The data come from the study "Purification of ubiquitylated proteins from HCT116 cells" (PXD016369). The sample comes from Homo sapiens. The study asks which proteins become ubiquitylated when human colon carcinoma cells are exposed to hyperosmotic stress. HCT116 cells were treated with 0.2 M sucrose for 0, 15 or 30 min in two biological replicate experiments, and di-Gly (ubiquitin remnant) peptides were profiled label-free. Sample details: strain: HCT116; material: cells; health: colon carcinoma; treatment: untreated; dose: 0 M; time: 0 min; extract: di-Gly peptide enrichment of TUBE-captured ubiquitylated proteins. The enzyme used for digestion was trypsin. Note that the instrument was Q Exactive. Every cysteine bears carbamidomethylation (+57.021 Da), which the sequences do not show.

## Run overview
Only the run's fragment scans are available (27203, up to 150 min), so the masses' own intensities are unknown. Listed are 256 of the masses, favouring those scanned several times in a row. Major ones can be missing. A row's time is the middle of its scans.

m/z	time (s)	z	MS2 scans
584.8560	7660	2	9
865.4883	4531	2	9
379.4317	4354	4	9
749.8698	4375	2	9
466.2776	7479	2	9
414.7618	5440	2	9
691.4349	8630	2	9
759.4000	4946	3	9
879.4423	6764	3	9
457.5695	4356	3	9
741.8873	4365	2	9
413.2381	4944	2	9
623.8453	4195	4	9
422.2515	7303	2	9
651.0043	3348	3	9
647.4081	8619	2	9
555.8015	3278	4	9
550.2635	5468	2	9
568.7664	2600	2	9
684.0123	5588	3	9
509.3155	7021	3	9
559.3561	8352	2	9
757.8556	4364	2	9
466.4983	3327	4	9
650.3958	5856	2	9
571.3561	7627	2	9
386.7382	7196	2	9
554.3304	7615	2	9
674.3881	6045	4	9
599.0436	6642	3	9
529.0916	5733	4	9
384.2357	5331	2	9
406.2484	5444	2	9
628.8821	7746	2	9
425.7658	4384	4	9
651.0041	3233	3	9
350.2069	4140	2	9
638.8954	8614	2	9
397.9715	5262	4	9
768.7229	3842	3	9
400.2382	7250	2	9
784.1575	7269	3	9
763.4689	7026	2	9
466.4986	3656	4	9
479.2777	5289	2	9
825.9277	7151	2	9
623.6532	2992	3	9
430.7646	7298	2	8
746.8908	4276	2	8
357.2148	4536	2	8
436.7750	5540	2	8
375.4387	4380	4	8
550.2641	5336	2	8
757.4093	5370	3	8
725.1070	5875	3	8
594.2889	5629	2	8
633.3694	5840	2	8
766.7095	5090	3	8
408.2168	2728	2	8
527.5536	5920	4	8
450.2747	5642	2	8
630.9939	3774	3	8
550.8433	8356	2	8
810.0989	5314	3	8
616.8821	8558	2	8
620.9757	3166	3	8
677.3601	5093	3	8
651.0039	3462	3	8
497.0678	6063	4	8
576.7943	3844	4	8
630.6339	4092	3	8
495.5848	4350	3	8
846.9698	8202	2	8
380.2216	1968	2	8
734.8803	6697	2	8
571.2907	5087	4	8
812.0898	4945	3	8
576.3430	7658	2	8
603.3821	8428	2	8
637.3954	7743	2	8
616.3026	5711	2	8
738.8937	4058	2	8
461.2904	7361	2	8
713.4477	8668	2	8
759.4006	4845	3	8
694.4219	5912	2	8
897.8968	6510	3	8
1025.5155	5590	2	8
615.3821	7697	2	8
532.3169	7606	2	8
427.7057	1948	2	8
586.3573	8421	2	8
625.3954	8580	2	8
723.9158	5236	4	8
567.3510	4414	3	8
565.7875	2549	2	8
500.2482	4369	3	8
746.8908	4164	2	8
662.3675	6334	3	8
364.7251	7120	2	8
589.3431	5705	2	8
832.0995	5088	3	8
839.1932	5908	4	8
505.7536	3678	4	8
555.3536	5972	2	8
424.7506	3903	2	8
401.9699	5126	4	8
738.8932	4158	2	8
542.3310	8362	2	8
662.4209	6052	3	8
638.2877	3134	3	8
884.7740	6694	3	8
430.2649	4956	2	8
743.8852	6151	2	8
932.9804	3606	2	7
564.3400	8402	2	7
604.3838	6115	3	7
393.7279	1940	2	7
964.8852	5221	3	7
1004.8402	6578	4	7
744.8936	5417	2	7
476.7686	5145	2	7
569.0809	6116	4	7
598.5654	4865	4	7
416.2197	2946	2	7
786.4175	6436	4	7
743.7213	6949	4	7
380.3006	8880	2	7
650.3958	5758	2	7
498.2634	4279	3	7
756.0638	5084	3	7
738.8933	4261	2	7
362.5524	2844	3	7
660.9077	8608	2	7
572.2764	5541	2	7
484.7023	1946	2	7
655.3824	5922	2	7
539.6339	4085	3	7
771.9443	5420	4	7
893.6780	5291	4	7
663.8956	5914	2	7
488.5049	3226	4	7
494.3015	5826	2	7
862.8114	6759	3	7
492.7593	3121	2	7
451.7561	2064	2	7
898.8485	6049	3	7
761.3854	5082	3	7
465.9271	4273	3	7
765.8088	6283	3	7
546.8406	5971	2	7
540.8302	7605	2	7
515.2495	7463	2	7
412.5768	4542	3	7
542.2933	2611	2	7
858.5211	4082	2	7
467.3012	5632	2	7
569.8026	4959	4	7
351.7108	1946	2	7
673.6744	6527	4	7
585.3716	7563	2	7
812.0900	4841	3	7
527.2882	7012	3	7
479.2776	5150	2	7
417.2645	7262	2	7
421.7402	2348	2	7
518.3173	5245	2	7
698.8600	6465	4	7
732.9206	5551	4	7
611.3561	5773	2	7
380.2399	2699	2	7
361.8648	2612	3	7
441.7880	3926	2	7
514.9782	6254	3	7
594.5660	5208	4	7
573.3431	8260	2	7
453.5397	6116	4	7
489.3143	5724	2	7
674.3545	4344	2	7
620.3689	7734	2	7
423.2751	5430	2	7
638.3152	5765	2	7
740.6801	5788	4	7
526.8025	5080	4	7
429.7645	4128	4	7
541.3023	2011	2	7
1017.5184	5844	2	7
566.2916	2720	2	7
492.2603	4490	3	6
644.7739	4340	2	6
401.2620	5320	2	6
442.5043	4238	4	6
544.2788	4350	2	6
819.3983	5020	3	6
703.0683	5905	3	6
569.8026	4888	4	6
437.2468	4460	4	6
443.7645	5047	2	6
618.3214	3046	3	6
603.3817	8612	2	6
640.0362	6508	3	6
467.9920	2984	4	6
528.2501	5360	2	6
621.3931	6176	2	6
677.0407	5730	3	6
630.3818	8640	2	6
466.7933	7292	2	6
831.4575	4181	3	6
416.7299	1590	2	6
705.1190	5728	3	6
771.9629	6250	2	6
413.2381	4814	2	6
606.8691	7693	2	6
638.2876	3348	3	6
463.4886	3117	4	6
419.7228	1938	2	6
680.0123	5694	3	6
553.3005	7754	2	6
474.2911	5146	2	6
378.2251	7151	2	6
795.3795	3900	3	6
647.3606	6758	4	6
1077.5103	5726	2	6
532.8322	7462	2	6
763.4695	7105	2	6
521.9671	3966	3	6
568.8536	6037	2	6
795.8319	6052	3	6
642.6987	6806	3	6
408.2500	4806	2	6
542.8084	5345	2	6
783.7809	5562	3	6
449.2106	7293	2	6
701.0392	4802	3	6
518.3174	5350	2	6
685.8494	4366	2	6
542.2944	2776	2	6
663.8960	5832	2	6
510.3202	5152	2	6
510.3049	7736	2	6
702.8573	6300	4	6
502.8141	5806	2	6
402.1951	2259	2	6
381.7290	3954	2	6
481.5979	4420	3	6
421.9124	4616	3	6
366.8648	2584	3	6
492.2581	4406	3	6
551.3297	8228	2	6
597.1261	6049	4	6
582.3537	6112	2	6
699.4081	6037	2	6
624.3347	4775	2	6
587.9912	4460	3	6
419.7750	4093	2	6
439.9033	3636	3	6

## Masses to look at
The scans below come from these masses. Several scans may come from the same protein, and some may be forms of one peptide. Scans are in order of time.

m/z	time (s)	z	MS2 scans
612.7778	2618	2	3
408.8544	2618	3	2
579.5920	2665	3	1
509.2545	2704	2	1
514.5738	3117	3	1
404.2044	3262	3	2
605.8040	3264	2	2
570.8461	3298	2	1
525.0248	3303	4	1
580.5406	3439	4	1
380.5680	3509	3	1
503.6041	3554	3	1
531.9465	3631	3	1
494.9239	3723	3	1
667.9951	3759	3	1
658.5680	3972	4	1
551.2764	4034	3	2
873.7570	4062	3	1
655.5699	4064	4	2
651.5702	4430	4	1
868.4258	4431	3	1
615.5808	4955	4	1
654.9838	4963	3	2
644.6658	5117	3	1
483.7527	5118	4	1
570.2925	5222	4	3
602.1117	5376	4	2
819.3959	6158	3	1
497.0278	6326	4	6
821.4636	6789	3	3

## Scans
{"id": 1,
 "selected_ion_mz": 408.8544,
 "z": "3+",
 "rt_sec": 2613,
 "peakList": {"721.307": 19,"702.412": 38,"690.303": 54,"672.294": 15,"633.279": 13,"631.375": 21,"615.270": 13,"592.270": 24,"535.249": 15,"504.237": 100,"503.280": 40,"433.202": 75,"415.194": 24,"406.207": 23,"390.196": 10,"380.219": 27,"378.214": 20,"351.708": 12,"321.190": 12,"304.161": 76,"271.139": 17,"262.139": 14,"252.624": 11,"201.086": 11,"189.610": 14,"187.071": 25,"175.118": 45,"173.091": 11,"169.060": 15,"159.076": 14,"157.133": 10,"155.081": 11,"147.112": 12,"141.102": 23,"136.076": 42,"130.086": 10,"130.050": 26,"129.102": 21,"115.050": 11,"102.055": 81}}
Peptide call: K(gg)YEGEAEER (confidence 99%)
Protein: Amphiregulin (AREG, P15514)
Annotated peaks: 102.055 = immonium E | 136.076 = immonium Y | 159.076 = internal-EG-CO | 169.060 = internal-EG-H2O | 173.091 = internal-EA-CO | 175.118 = y1 | 187.071 = internal-EG | 201.086 = internal-EA | 252.624 = y4^2 | 304.161 = y2 | 378.214 = a2 | 406.207 = b2 | 415.194 = y3-H2O | 433.202 = y3 | 504.237 = y4 | 535.249 = b3 | 592.270 = b4 | 615.270 = y5-H2O | 633.279 = y5 | 672.294 = y6-H2O | 690.303 = y6 | 721.307 = b5

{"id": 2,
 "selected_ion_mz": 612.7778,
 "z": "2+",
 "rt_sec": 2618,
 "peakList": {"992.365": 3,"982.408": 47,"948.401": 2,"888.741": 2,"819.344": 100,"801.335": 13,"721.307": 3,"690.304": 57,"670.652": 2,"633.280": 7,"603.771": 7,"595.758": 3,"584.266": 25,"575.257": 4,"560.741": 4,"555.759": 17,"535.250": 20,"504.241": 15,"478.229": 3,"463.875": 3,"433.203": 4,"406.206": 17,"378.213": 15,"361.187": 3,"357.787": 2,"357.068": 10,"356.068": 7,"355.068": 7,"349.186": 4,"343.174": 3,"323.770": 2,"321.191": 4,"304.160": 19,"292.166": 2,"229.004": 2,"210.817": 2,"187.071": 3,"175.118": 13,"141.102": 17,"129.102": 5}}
Same neutral mass as scan 1, in a different charge state and at about the same time. Shared peaks include scan 1's b3, b5, y1, y2, y3, y4, y5 and y6.
Peptide call: K(gg)YEGEAEER (confidence 99%)
Protein: Amphiregulin (AREG, P15514)
Annotated peaks: 175.118 = y1 | 187.071 = internal-EG | 304.160 = y2 | 378.213 = a2 | 406.206 = b2 | 433.203 = y3 | 504.241 = y4 | 535.250 = b3 | 603.771 = parent-H2O^2 | 633.280 = y5 | 690.304 = y6 | 721.307 = b5 | 801.335 = y7-H2O | 819.344 = y7 | 982.408 = y8

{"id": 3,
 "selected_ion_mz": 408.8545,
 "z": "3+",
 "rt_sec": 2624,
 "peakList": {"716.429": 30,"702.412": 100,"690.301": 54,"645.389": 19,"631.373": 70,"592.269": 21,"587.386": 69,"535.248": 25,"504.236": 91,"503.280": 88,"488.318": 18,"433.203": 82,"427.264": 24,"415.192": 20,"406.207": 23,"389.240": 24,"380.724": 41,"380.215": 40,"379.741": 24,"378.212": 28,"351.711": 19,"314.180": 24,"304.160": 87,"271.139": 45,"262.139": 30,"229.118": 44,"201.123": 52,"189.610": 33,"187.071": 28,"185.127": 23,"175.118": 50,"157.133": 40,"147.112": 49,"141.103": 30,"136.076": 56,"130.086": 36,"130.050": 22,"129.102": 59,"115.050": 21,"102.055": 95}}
Same precursor as scan 1 and at about the same time. Shared peaks include scan 1's b2, b3, b4, y1, y2, y3, y4 and y6.
Peptide call: K(gg)YEGEAEER (confidence 99%)
Protein: Amphiregulin (AREG, P15514)
Annotated peaks: 102.055 = immonium E | 136.076 = immonium Y | 175.118 = y1 | 304.160 = y2 | 378.212 = a2 | 406.207 = b2 | 415.192 = y3-H2O | 433.203 = y3 | 504.236 = y4 | 535.248 = b3 | 592.269 = b4 | 690.301 = y6

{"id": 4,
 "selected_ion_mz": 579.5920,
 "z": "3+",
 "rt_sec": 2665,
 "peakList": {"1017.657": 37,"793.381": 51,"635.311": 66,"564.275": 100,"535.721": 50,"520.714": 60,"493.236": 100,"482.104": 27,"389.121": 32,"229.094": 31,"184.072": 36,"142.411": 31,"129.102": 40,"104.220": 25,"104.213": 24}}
Peptide call: NNCPDK(gg)TSAAAGSSSR (confidence 90%)
Protein: E3 ubiquitin-protein ligase HECTD1 (HECTD1, Q9ULT8)
Annotated peaks: 229.094 = b2 | 389.121 = b3 | 493.236 = y5 | 564.275 = y6 | 635.311 = y7 | 793.381 = y9

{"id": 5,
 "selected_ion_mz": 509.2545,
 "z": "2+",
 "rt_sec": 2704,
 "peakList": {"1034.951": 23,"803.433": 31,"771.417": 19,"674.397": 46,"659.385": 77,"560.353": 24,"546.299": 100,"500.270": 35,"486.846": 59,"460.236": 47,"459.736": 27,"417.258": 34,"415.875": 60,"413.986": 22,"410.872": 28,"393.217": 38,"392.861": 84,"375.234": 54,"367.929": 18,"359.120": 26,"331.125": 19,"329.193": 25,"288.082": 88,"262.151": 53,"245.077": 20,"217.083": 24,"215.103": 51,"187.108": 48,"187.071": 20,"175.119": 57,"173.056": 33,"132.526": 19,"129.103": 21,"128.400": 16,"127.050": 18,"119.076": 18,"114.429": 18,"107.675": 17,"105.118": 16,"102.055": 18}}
Peptide call: GDDALEK(gg)R (confidence 90%)
Protein: Phosphoserine aminotransferase (PSAT1, Q9Y617)
Annotated peaks: 102.055 = immonium E | 173.056 = b2 | 175.119 = y1 | 288.082 = b3 | 331.125 = a4 | 359.120 = b4 | 417.258 = y2 | 546.299 = y3 | 659.385 = y4
Probable co-eluting peptide: VDENGKISR (2+, m/z 509.27): 215.103 = b2 | 262.151 = y2 | 375.234 = y3 | 560.353 = y5 | 674.397 = y6 | 803.433 = y7

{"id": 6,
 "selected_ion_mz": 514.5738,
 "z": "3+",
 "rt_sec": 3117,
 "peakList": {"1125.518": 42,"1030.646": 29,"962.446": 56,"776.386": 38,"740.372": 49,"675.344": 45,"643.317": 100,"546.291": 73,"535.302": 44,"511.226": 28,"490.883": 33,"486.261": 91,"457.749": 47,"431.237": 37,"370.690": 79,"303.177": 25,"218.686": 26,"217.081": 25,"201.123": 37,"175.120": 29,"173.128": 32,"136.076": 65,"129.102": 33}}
Peptide call: VTTDYGETEK(gg)ER (confidence 99%)
Protein: E3 ubiquitin-protein ligase DZIP3 (DZIP3, Q86Y13)
Annotated peaks: 136.076 = immonium Y | 173.128 = a2 | 175.120 = y1 | 201.123 = b2 | 546.291 = y3 | 675.344 = y4 | 776.386 = y5 | 962.446 = y7 | 1125.518 = y8

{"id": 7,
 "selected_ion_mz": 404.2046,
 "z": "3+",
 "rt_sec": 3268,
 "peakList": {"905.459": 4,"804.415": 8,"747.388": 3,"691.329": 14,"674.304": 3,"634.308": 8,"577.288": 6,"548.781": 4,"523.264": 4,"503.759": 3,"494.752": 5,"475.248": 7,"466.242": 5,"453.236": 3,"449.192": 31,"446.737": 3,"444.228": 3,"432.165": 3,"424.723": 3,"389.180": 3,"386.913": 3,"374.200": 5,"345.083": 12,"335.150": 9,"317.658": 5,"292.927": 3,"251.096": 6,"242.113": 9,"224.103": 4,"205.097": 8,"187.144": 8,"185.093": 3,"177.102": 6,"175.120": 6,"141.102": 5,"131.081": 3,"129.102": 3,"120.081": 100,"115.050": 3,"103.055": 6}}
Peptide call: FGTTLK(gg)NCR (confidence 99%)
Protein: Antizyme inhibitor 1 (AZIN1, O14977)
Annotated peaks: 120.081 = immonium F | 175.120 = y1 | 177.102 = a2 | 205.097 = b2 | 335.150 = y2 | 389.180 = b4-H2O | 432.165 = y3-NH3 | 444.228 = y6-H2O^2 | 449.192 = y3 | 453.236 = y6^2 | 494.752 = y7-H2O^2 | 503.759 = y7^2 | 523.264 = y8-H2O^2 | 674.304 = y4-NH3 | 691.329 = y4 | 804.415 = y5 | 905.459 = y6

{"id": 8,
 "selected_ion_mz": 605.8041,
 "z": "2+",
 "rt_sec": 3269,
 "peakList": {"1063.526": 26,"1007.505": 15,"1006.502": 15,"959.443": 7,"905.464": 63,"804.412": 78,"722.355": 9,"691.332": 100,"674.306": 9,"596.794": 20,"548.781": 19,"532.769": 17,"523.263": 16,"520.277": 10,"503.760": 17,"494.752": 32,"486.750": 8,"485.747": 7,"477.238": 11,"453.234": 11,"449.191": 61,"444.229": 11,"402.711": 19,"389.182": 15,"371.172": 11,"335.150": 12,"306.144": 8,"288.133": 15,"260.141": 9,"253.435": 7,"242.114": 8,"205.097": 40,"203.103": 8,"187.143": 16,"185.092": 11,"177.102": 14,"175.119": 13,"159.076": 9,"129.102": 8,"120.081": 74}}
The same neutral mass as scan 7, at another charge and at about the same time. The peaks in common include scan 7's y1, y2, y3, y4, y5, y6, y6^2 and y7^2.
Peptide call: FGTTLK(gg)NCR (confidence 99%)
Protein: Antizyme inhibitor 1 (AZIN1, O14977)
Annotated peaks: 120.081 = immonium F | 159.076 = internal-GT | 175.119 = y1 | 177.102 = a2 | 185.092 = internal-TT-H2O | 203.103 = internal-TT | 205.097 = b2 | 288.133 = b3-H2O | 306.144 = b3 | 335.150 = y2 | 389.182 = b4-H2O | 402.711 = y5^2 | 444.229 = y6-H2O^2 | 449.191 = y3 | 453.234 = y6^2 | 494.752 = y7-H2O^2 | 503.760 = y7^2 | 520.277 = b5 | 523.263 = y8-H2O^2 | 596.794 = parent-H2O^2 | 674.306 = y4-NH3 | 691.332 = y4 | 804.412 = y5 | 905.464 = y6 | 1006.502 = y7 | 1007.505 = y7 isotope | 1063.526 = y8

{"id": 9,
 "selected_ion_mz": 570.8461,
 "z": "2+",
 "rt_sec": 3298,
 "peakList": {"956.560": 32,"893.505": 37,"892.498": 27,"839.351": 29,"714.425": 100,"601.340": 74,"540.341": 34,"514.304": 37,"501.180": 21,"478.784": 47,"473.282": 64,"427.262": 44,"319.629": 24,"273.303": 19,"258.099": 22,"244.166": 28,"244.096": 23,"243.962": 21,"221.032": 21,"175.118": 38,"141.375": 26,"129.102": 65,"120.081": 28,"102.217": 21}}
Peptide call: LAK(gg)LQAQVR (confidence 99%)
Protein: Transcription factor BTF3 (BTF3, P20290) (or a close relative)
Annotated peaks: 175.118 = y1 | 427.262 = b3 | 473.282 = y4 | 478.784 = y7^2 | 514.304 = y8^2 | 601.340 = y5 | 714.425 = y6 | 956.560 = y7

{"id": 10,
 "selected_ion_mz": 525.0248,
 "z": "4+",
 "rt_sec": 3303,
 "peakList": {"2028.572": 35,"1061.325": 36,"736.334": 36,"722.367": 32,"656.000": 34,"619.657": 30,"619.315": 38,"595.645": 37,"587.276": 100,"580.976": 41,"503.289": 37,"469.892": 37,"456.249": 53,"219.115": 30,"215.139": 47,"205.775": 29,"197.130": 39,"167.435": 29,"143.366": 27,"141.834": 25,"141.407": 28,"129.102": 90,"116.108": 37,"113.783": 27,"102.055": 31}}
Peptide call: none found

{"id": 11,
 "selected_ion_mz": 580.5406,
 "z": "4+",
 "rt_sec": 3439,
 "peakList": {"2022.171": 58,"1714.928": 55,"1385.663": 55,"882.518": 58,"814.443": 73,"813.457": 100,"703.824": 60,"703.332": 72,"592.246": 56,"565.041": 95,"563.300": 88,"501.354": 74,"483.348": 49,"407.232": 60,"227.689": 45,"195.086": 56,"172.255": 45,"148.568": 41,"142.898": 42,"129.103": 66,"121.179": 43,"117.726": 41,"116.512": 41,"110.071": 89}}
Peptide call: HGANPDLRDEDGKTPLDK(gg)AR (confidence 60%); else another sequence or form (confidence 40%)
Protein: E3 ubiquitin-protein ligase HECTD1 (HECTD1, Q9ULT8), if the peptide is right
Annotated peaks: 110.071 = immonium H | 195.086 = b2 | 407.232 = y6^2 | 592.246 = b6 | 703.332 = b13^2 | 813.457 = y6

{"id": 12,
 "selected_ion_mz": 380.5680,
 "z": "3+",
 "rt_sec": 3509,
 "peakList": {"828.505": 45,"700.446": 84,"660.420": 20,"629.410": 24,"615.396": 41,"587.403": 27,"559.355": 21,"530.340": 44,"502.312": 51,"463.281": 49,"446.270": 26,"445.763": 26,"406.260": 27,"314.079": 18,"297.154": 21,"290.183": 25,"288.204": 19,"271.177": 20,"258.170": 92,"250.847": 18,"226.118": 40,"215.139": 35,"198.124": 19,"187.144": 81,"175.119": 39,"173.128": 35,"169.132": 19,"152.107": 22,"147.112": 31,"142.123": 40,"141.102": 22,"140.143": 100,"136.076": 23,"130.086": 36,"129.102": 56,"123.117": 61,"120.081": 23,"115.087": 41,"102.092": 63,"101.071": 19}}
Peptide call: LTPQAVK(gg)IR (confidence 99%)
Protein: Eukaryotic translation initiation factor 2 subunit 1 (EIF2S1, P05198)
Annotated peaks: 101.071 = immonium Q | 175.119 = y1 | 187.144 = a2 | 215.139 = b2 | 271.177 = y2-NH3 | 288.204 = y2 | 297.154 = internal-PQA | 463.281 = y7^2 | 530.340 = y3 | 629.410 = y4 | 700.446 = y5 | 828.505 = y6

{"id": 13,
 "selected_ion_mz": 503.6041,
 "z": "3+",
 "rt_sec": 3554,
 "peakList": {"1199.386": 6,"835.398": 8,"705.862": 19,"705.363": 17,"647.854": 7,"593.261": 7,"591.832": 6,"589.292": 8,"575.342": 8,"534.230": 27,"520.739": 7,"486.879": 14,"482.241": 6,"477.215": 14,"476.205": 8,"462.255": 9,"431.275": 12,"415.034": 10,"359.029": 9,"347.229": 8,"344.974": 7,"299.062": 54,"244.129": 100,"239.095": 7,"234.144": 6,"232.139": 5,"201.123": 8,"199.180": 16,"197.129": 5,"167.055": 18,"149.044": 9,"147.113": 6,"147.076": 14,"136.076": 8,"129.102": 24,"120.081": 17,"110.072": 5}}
Peptide call: VDKEK(gg)GYIDLSK (confidence 45%); else VDK(gg)EKGYIDLSK (confidence 45%)
Localization is not certain.
Protein: Eukaryotic translation initiation factor 2 subunit 1 (EIF2S1, P05198)
Annotated peaks, taking the likeliest candidate: 129.102 = y1-H2O | 136.076 = immonium Y | 147.113 = y1 | 234.144 = y2 | 347.229 = y3 | 462.255 = y4 | 575.342 = y5 | 647.854 = y10^2 | 705.363 = y11^2 | 705.862 = y11^2 isotope

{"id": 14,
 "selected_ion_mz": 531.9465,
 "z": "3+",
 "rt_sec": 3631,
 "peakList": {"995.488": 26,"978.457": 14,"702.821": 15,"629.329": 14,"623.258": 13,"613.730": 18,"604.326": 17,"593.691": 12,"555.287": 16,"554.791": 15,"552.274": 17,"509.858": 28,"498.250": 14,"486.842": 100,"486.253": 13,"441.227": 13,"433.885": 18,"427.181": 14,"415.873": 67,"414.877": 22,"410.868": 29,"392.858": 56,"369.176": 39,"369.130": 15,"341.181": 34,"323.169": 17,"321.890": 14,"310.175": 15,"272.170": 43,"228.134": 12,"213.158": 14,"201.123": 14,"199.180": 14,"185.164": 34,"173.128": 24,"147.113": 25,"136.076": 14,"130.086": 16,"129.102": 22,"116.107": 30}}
Peptide call: EGSLVINSK(gg)NQYK (confidence 99%)
Protein: FACT complex subunit SPT16 (SUPT16H, Q9Y5B9)
Annotated peaks: 129.102 = y1-H2O | 130.086 = y1-NH3 | 136.076 = immonium Y | 147.113 = y1 | 310.175 = y2 | 369.176 = b4-H2O | 441.227 = y6^2 | 486.253 = b5 | 498.250 = y7^2 | 552.274 = y4 | 554.791 = y8^2 | 604.326 = y9^2 | 978.457 = y7-NH3 | 995.488 = y7

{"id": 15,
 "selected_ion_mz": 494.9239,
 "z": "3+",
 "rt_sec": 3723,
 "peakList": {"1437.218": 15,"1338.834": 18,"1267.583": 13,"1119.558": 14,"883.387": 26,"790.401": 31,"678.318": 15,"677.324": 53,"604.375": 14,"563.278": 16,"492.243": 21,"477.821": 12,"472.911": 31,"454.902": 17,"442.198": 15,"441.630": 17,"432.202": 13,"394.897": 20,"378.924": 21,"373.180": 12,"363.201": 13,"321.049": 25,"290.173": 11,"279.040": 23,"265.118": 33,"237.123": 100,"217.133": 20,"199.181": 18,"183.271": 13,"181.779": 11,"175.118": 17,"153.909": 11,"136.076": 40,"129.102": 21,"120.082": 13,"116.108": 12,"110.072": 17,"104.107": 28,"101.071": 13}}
Peptide call: TYVSK(gg)LNAETSR (confidence 99%)
Protein: E3 ubiquitin-protein ligase DZIP3 (DZIP3, Q86Y13)
Annotated peaks: 136.076 = immonium Y | 175.118 = y1 | 237.123 = a2 | 265.118 = b2 | 363.201 = y3 | 492.243 = y4 | 563.278 = y5 | 677.324 = y6 | 790.401 = y7 | 1119.558 = y9

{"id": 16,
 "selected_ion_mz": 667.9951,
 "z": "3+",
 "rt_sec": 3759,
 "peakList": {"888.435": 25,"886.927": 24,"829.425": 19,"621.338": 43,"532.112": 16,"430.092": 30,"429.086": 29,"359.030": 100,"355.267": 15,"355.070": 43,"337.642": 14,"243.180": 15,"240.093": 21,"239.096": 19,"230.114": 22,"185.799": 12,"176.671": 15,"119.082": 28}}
Peptide call: TQDDDTVNK(gg)LHPVYSR (confidence 60%); else another sequence or form (confidence 40%)
Protein: Inositol hexakisphosphate and diphosphoinositol-pentakisphosphate kinase 2 (PPIP5K2, O43314), if the peptide is right
Annotated peaks: 230.114 = b2 | 621.338 = y5 | 829.425 = y13^2 | 886.927 = y14^2

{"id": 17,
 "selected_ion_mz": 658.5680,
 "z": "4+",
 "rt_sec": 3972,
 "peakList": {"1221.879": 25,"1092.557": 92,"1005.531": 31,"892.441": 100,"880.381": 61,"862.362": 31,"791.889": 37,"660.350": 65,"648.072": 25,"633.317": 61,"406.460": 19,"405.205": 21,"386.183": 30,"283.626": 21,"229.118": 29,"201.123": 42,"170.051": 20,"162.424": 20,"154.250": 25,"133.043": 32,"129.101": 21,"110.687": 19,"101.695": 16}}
Peptide call: KGSSSSVCSVASSSDISLGSTK(gg)TER (confidence 90%)
Protein: E3 ubiquitin-protein ligase HECTD1 (HECTD1, Q9ULT8)
Annotated peaks: 133.043 = immonium C(cam) | 201.123 = internal-IS | 229.118 = internal-DI | 405.205 = y3 | 633.317 = b7 | 862.362 = b9-H2O | 880.381 = b9 | 892.441 = y7 | 1005.531 = y8 | 1092.557 = y9

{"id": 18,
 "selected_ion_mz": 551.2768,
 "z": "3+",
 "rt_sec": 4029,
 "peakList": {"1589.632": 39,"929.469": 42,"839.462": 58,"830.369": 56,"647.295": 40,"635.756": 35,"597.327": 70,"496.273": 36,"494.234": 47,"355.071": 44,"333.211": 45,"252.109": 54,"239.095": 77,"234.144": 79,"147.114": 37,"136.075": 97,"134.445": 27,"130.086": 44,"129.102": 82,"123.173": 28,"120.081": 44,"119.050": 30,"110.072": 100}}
Peptide call: HNLESTMK(gg)TYVSK (confidence 99%)
Protein: E3 ubiquitin-protein ligase DZIP3 (DZIP3, Q86Y13)
Annotated peaks: 110.072 = immonium H | 129.102 = y1-H2O | 130.086 = y1-NH3 | 136.075 = immonium Y | 147.114 = y1 | 234.144 = y2 | 252.109 = b2 | 333.211 = y3 | 494.234 = b4 | 496.273 = y4 | 597.327 = y5 | 839.462 = y6

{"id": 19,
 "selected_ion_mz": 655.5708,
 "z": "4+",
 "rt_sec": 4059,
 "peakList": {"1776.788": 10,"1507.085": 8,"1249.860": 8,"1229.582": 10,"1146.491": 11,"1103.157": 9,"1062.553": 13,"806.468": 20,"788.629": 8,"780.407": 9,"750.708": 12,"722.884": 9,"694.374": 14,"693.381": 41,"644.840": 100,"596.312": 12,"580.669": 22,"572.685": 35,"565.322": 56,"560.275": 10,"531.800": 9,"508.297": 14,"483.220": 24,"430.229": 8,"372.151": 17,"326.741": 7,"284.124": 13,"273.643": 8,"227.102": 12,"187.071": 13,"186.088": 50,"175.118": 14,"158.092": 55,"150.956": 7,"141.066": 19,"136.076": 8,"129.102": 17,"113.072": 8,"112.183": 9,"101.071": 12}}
Peptide call: NAGEIGEM(ox)K(gg)DGVPEGAQLQGPVHR (confidence 99%)
Protein: Isoform 2 of Y-box-binding protein 3 (YBX3, P16989-2)
Annotated peaks: 101.071 = immonium Q | 158.092 = a2 | 175.118 = y1 | 186.088 = b2 | 187.071 = internal-GE | 227.102 = internal-PE | 284.124 = internal-PEG | 372.151 = b4 | 430.229 = y12^3 | 483.220 = internal-PEGAQ | 508.297 = y4 | 531.800 = y10^2 | 565.322 = y5 | 596.312 = y11^2 | 644.840 = y12^2 | 693.381 = y6 | 694.374 = y13^2 | 722.884 = y14^2 | 780.407 = y15^2 | 806.468 = y7

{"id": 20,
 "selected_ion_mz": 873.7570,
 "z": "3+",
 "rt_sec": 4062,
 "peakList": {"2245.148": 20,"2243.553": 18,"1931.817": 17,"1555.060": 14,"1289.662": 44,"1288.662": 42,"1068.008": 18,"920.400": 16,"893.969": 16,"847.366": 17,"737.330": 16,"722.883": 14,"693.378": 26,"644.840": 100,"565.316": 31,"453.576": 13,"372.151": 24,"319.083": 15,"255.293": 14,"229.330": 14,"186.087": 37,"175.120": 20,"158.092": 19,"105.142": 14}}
Same neutral mass as scan 19, in a different charge state and at about the same time. Recurring here: scan 19's b2, b4, y1, y5, y6, y12^2 and y14^2.
Peptide call: NAGEIGEM(ox)K(gg)DGVPEGAQLQGPVHR (confidence 90%)
Protein: Isoform 2 of Y-box-binding protein 3 (YBX3, P16989-2)
Annotated peaks: 158.092 = a2 | 175.120 = y1 | 186.087 = b2 | 372.151 = b4 | 565.316 = y5 | 644.840 = y12^2 | 693.378 = y6 | 722.883 = y14^2 | 1068.008 = y19^2 | 1288.662 = y12 | 1289.662 = y12 isotope

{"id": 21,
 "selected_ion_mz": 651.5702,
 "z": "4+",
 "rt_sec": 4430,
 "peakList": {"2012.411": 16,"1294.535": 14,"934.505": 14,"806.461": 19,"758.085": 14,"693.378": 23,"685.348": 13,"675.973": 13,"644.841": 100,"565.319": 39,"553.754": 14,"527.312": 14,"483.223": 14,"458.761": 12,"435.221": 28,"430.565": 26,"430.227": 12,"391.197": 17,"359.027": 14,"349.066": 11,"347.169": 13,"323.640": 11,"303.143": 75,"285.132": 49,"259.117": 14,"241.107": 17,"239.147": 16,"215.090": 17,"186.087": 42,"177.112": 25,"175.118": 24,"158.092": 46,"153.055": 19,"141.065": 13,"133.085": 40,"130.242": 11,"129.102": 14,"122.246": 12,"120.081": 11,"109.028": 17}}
Relative to scan 20, the neutral mass is about 16.00 Da lighter. Recurring here: scan 20's b2, y1, y5, y6 and y12^2.
Peptide call: NAGEIGEMK(gg)DGVPEGAQLQGPVHR (confidence 90%)
Protein: Isoform 2 of Y-box-binding protein 3 (YBX3, P16989-2)
Annotated peaks: 158.092 = a2 | 175.118 = y1 | 186.087 = b2 | 430.227 = y12^3 | 565.319 = y5 | 644.841 = y12^2 | 693.378 = y6 | 806.461 = y7

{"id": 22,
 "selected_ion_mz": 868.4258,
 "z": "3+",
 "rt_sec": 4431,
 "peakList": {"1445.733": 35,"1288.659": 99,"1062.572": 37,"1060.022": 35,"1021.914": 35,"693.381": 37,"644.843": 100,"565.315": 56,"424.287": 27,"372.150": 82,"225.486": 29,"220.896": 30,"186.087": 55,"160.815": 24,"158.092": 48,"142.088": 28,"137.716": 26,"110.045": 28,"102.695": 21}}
Same neutral mass as scan 21, in a different charge state and at about the same time. The peaks in common include scan 21's b2, y5, y6 and y12^2.
Peptide call: NAGEIGEMK(gg)DGVPEGAQLQGPVHR (confidence 90%)
Protein: Isoform 2 of Y-box-binding protein 3 (YBX3, P16989-2)
Annotated peaks: 158.092 = a2 | 186.087 = b2 | 372.150 = b4 | 565.315 = y5 | 644.843 = y12^2 | 693.381 = y6 | 1060.022 = y19^2 | 1062.572 = y10 | 1288.659 = y12

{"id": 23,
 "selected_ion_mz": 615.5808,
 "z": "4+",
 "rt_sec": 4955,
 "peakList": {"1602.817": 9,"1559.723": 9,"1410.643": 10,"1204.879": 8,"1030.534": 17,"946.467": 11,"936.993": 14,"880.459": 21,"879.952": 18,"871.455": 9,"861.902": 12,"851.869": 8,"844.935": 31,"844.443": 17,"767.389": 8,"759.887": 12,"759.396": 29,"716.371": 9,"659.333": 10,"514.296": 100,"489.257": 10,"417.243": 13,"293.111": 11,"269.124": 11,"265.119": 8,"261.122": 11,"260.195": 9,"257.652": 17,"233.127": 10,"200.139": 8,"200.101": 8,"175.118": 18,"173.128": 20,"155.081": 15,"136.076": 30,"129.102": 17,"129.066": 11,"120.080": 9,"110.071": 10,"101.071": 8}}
Peptide call: AGASISTLAGLSLK(gg)EGEDQKEIK (confidence 70%); else AGASISTLAGLSLKEGEDQK(gg)EIK (confidence 20%)
Localization is not certain.
Protein: Dynactin subunit 4 (DCTN4, Q9UJW0)
Annotated peaks, taking the likeliest candidate: 101.071 = a2 | 129.066 = b2 | 129.102 = y1-H2O | 200.101 = b3 | 260.195 = y2 | 269.124 = b4-H2O | 659.333 = y10^2 | 759.396 = y12^2 | 844.443 = y14^2 | 871.455 = y7-H2O | 879.952 = y15^2 | 880.459 = y15^2 isotope | 946.467 = y8 | 1030.534 = y18^2

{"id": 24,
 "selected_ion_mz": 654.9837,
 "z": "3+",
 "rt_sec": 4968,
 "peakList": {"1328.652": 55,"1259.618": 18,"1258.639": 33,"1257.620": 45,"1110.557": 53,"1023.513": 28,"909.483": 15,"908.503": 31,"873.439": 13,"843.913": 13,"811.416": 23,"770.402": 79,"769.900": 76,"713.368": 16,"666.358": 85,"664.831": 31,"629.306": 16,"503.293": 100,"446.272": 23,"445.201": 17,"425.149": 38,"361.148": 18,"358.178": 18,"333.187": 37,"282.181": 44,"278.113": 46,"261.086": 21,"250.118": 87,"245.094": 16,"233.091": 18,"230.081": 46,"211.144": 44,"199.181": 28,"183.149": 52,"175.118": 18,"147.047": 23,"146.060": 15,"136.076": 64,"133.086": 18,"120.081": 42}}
Peptide call: NYM(ox)PLAFSDK(gg)YGLGTR (confidence 99%)
Protein: Dynactin subunit 4 (DCTN4, Q9UJW0)
Annotated peaks: 120.081 = immonium F | 136.076 = immonium Y | 175.118 = y1 | 183.149 = internal-PL-CO | 211.144 = internal-PL | 245.094 = internal-M(ox)P | 250.118 = a2 | 261.086 = b2-NH3 | 278.113 = b2 | 282.181 = internal-PLA | 333.187 = y3 | 358.178 = internal-M(ox)PL | 361.148 = b3-CH4SO | 425.149 = b3 | 445.201 = internal-SDK(gg) | 446.272 = y4 | 503.293 = y5 | 664.831 = y11^2 | 666.358 = y6 | 769.900 = y13^2 | 770.402 = y13^2 isotope | 1023.513 = y8 | 1110.557 = y9 | 1257.620 = y10 | 1328.652 = y11

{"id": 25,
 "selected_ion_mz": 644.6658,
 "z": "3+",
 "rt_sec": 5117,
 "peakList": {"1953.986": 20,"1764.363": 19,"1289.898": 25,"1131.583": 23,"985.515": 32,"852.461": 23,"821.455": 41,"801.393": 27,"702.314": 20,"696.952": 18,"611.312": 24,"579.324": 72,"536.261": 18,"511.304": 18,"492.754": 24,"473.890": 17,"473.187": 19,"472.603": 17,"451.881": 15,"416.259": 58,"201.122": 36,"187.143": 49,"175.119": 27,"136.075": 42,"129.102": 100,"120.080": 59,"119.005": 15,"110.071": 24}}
Peptide call: TKDIEDVFYK(gg)YGAIR (confidence 90%)
Protein: Serine/arginine-rich splicing factor 1 (SRSF1, Q07955)
Annotated peaks: 120.080 = immonium F | 136.075 = immonium Y | 175.119 = y1 | 416.259 = y4 | 473.187 = internal-DIED | 492.754 = y7^2 | 579.324 = y5 | 702.314 = b6 | 801.393 = b7 | 821.455 = y6 | 1131.583 = y8

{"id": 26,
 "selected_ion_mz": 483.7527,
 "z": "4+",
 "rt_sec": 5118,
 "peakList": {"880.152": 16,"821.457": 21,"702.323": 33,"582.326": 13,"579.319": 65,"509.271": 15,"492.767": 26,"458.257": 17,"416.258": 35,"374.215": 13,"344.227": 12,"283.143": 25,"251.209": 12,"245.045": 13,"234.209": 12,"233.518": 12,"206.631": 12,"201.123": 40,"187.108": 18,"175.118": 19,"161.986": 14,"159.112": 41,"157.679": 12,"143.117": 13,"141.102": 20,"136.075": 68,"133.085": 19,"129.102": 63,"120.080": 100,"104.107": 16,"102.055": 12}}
The same neutral mass as scan 25, in a different charge state and at about the same time. Recurring here: scan 25's b6, y1, y4, y5 and y6.
Peptide call: TKDIEDVFYK(gg)YGAIR (confidence 99%)
Protein: Serine/arginine-rich splicing factor 1 (SRSF1, Q07955)
Annotated peaks: 102.055 = immonium E | 120.080 = immonium F | 136.075 = immonium Y | 175.118 = y1 | 416.258 = y4 | 458.257 = b4 | 492.767 = y7^2 | 579.319 = y5 | 702.323 = b6 | 821.457 = y6

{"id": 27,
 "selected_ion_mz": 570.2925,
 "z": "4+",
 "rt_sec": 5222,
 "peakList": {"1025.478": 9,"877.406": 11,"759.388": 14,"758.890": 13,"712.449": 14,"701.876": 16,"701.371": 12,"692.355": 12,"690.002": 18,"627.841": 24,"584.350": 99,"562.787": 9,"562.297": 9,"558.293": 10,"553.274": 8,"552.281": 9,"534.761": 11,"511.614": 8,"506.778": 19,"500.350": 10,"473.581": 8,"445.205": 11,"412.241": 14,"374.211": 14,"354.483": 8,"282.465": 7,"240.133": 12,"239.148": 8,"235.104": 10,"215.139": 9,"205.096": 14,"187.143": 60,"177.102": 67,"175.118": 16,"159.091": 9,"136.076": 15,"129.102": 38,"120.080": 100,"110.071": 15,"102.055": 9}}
Peptide call: GFSDK(gg)LDFLEGDQKPLAQR (confidence 99%)
Protein: Probable rRNA-processing protein EBP2 (EBNA1BP2, Q99848)
Annotated peaks: 102.055 = immonium E | 120.080 = immonium F | 175.118 = y1 | 177.102 = a2 | 205.096 = b2 | 374.211 = y3 | 412.241 = y7-NH3^2 | 445.205 = internal-SDK(gg) | 506.778 = y9^2 | 562.297 = y10-H2O^2 | 562.787 = y10-NH3^2 | 584.350 = y5 | 627.841 = y11^2 | 701.371 = y12^2 | 701.876 = y12^2 isotope | 712.449 = y6 | 758.890 = y13^2 | 759.388 = y13^2 isotope | 877.406 = b7

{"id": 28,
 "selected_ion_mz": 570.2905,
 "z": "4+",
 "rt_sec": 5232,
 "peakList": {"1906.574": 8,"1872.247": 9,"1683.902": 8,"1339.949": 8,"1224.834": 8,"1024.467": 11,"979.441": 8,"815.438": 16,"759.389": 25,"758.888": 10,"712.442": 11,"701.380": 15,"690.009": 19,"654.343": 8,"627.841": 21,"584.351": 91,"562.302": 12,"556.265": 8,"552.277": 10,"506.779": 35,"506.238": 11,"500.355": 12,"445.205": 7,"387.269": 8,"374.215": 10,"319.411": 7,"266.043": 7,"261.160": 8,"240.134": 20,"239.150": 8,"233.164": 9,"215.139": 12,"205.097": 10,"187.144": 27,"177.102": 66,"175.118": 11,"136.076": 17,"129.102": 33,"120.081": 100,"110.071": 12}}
Same precursor as scan 27 and at about the same time. Recurring here: that scan's y1, y3, y5, y6, y9^2, y11^2, y12^2 and y13^2.
Peptide call: GFSDK(gg)LDFLEGDQKPLAQR (confidence 99%)
Protein: Probable rRNA-processing protein EBP2 (EBNA1BP2, Q99848)
Annotated peaks: 120.081 = immonium F | 175.118 = y1 | 177.102 = a2 | 205.097 = b2 | 233.164 = internal-FL-CO | 261.160 = internal-FL | 374.215 = y3 | 445.205 = internal-SDK(gg) | 506.779 = y9^2 | 562.302 = y10-H2O^2 | 584.351 = y5 | 627.841 = y11^2 | 701.380 = y12^2 | 712.442 = y6 | 758.888 = y13^2 | 815.438 = y14^2 | 1024.467 = b8

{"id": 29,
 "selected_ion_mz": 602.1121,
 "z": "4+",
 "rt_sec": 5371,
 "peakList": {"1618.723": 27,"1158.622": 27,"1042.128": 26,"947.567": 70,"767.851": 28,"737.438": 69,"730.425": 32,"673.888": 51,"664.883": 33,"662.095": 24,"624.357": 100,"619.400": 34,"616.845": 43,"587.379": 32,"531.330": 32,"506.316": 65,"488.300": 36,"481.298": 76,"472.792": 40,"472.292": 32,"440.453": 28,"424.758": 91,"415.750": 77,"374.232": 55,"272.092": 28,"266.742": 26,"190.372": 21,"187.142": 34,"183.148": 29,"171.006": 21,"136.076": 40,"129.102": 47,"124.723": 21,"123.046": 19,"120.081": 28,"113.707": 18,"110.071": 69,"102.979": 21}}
Peptide call: RLVHLQTLVLNGNPLLHAQLR (confidence 90%)
Protein: Protein flightless-1 homolog (FLII, Q13045)
Annotated peaks: 110.071 = immonium H | 374.232 = b6^2 | 415.750 = b7-H2O^2 | 424.758 = b7^2 | 472.292 = b8-H2O^2 | 472.792 = b8-NH3^2 | 481.298 = b8^2 | 488.300 = b4-H2O | 506.316 = b4 | 587.379 = b10^2 | 616.845 = y11^2 | 619.400 = b5 | 624.357 = y5 | 730.425 = b6-NH3 | 737.438 = y6 | 947.567 = y8

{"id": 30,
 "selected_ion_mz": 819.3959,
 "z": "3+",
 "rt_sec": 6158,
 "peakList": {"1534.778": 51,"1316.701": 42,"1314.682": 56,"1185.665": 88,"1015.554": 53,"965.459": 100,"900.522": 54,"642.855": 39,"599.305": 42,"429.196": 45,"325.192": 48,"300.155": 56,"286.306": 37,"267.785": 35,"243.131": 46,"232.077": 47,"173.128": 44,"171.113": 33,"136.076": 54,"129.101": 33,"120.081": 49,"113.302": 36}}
Peptide call: ADIEVACYGYEGIDAVK(gg)EALR (confidence 90%)
Protein: Eukaryotic translation initiation factor 2 subunit 1 (EIF2S1, P05198)
Annotated peaks: 136.076 = immonium Y | 171.113 = internal-VA | 243.131 = internal-IE | 300.155 = b3 | 429.196 = b4 | 599.305 = b6 | 900.522 = y7 | 1015.554 = y8 | 1185.665 = y10 | 1314.682 = y11 | 1534.778 = y13

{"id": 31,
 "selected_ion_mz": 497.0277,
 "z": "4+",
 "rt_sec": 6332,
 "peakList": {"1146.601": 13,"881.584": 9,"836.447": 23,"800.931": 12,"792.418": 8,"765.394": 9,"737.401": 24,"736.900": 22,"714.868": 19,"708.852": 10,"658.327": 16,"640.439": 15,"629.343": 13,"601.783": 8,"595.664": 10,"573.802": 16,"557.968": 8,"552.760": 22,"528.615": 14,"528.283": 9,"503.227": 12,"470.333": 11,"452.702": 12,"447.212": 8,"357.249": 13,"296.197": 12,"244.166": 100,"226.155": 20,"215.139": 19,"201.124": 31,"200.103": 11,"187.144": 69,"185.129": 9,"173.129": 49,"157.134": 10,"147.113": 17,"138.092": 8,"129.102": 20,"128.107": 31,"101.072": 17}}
Peptide call: KFGADDKNEVKNKPAVPK (confidence 60%); else another sequence or form (confidence 40%)
Protein: Synaptotagmin-4 (SYT4, Q9H2B2), if the peptide is right
Annotated peaks: 129.102 = y1-H2O | 147.113 = y1 | 226.155 = y2-H2O | 244.166 = y2 | 503.227 = b9^2 | 552.760 = b10^2

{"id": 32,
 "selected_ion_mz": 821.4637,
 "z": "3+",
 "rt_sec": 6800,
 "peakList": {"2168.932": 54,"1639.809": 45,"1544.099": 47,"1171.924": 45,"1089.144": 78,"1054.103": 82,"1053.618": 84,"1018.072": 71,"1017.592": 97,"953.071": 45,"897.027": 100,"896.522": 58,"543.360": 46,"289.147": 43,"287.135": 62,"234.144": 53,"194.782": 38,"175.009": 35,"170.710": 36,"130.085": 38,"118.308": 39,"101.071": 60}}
Peptide call: TGQAAELGGLLKYVRPFLNSISK (confidence 60%); else another sequence or form (confidence 40%)
Protein: 26S proteasome non-ATPase regulatory subunit 11 (PSMD11, O00231), if the peptide is right
Annotated peaks: 101.071 = immonium Q | 130.085 = y1-NH3 | 234.144 = y2 | 287.135 = b3 | 896.522 = y16^2 | 897.027 = y16^2 isotope | 953.071 = y17^2 | 1017.592 = y18^2

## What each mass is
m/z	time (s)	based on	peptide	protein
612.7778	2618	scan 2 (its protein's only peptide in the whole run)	K(gg)YEGEAEER	AREG (rests on one peptide)
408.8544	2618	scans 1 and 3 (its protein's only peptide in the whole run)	K(gg)YEGEAEER	AREG (rests on one peptide)
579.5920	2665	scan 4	NNCPDK(gg)TSAAAGSSSR	HECTD1
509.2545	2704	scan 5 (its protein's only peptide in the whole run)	GDDALEK(gg)R	PSAT1 (rests on one peptide)
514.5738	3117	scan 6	VTTDYGETEK(gg)ER	DZIP3
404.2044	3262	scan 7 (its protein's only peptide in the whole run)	FGTTLK(gg)NCR	AZIN1 (rests on one peptide)
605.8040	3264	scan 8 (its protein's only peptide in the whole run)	FGTTLK(gg)NCR	AZIN1 (rests on one peptide)
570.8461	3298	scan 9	LAK(gg)LQAQVR	BTF3 (or a close relative)
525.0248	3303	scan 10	unknown	-
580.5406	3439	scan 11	HGANPDLRDEDGKTPLDK(gg)AR (uncertain)	HECTD1, if the peptide is right
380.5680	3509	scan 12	LTPQAVK(gg)IR	EIF2S1
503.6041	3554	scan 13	VDKEK(gg)GYIDLSK (site uncertain)	EIF2S1
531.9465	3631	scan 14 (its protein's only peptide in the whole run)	EGSLVINSK(gg)NQYK	SUPT16H (rests on one peptide)
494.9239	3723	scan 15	TYVSK(gg)LNAETSR	DZIP3
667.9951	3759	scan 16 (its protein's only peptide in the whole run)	TQDDDTVNK(gg)LHPVYSR (uncertain)	PPIP5K2, if the peptide is right (rests on one peptide)
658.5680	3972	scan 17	KGSSSSVCSVASSSDISLGSTK(gg)TER	HECTD1
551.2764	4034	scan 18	HNLESTMK(gg)TYVSK	DZIP3
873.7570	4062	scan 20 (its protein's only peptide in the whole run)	NAGEIGEM(ox)K(gg)DGVPEGAQLQGPVHR	YBX3 (rests on one peptide)
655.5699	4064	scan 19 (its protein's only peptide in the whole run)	NAGEIGEM(ox)K(gg)DGVPEGAQLQGPVHR	YBX3 (rests on one peptide)
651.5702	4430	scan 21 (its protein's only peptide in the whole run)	NAGEIGEMK(gg)DGVPEGAQLQGPVHR	YBX3 (rests on one peptide)
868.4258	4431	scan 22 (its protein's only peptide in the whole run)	NAGEIGEMK(gg)DGVPEGAQLQGPVHR	YBX3 (rests on one peptide)
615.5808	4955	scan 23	AGASISTLAGLSLK(gg)EGEDQKEIK (site uncertain)	DCTN4
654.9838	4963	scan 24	NYM(ox)PLAFSDK(gg)YGLGTR	DCTN4
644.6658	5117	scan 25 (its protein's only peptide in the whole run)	TKDIEDVFYK(gg)YGAIR	SRSF1 (rests on one peptide)
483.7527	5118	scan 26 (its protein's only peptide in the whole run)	TKDIEDVFYK(gg)YGAIR	SRSF1 (rests on one peptide)
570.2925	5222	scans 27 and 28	GFSDK(gg)LDFLEGDQKPLAQR	EBNA1BP2
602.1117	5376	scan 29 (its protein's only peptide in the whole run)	RLVHLQTLVLNGNPLLHAQLR	FLII (rests on one peptide)
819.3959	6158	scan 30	ADIEVACYGYEGIDAVK(gg)EALR	EIF2S1
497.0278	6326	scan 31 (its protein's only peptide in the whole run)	KFGADDKNEVKNKPAVPK (uncertain)	SYT4, if the peptide is right (rests on one peptide)
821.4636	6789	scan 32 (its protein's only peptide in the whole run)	TGQAAELGGLLKYVRPFLNSISK (uncertain)	PSMD11, if the peptide is right (rests on one peptide)

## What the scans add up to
- Scans 4 and 17: 2 peptides of E3 ubiquitin-protein ligase HECTD1 (HECTD1, Q9ULT8). These scans cover residues 1366-1406 of its 2610 residues. Scan 11 may belong here too.
- Scans 6, 15 and 18: 3 peptides of E3 ubiquitin-protein ligase DZIP3 (DZIP3, Q86Y13). These scans cover residues 739-750 and 839-858 of its 1208 residues.
- Scans 12, 13 and 30: 3 peptides of Eukaryotic translation initiation factor 2 subunit 1 (EIF2S1, P05198). These scans cover residues 76-87 and 184-213 of its 315 residues.
- Scans 23 and 24: 2 peptides of Dynactin subunit 4 (DCTN4, Q9UJW0). These scans cover residues 172-187 and 193-215 of its 460 residues.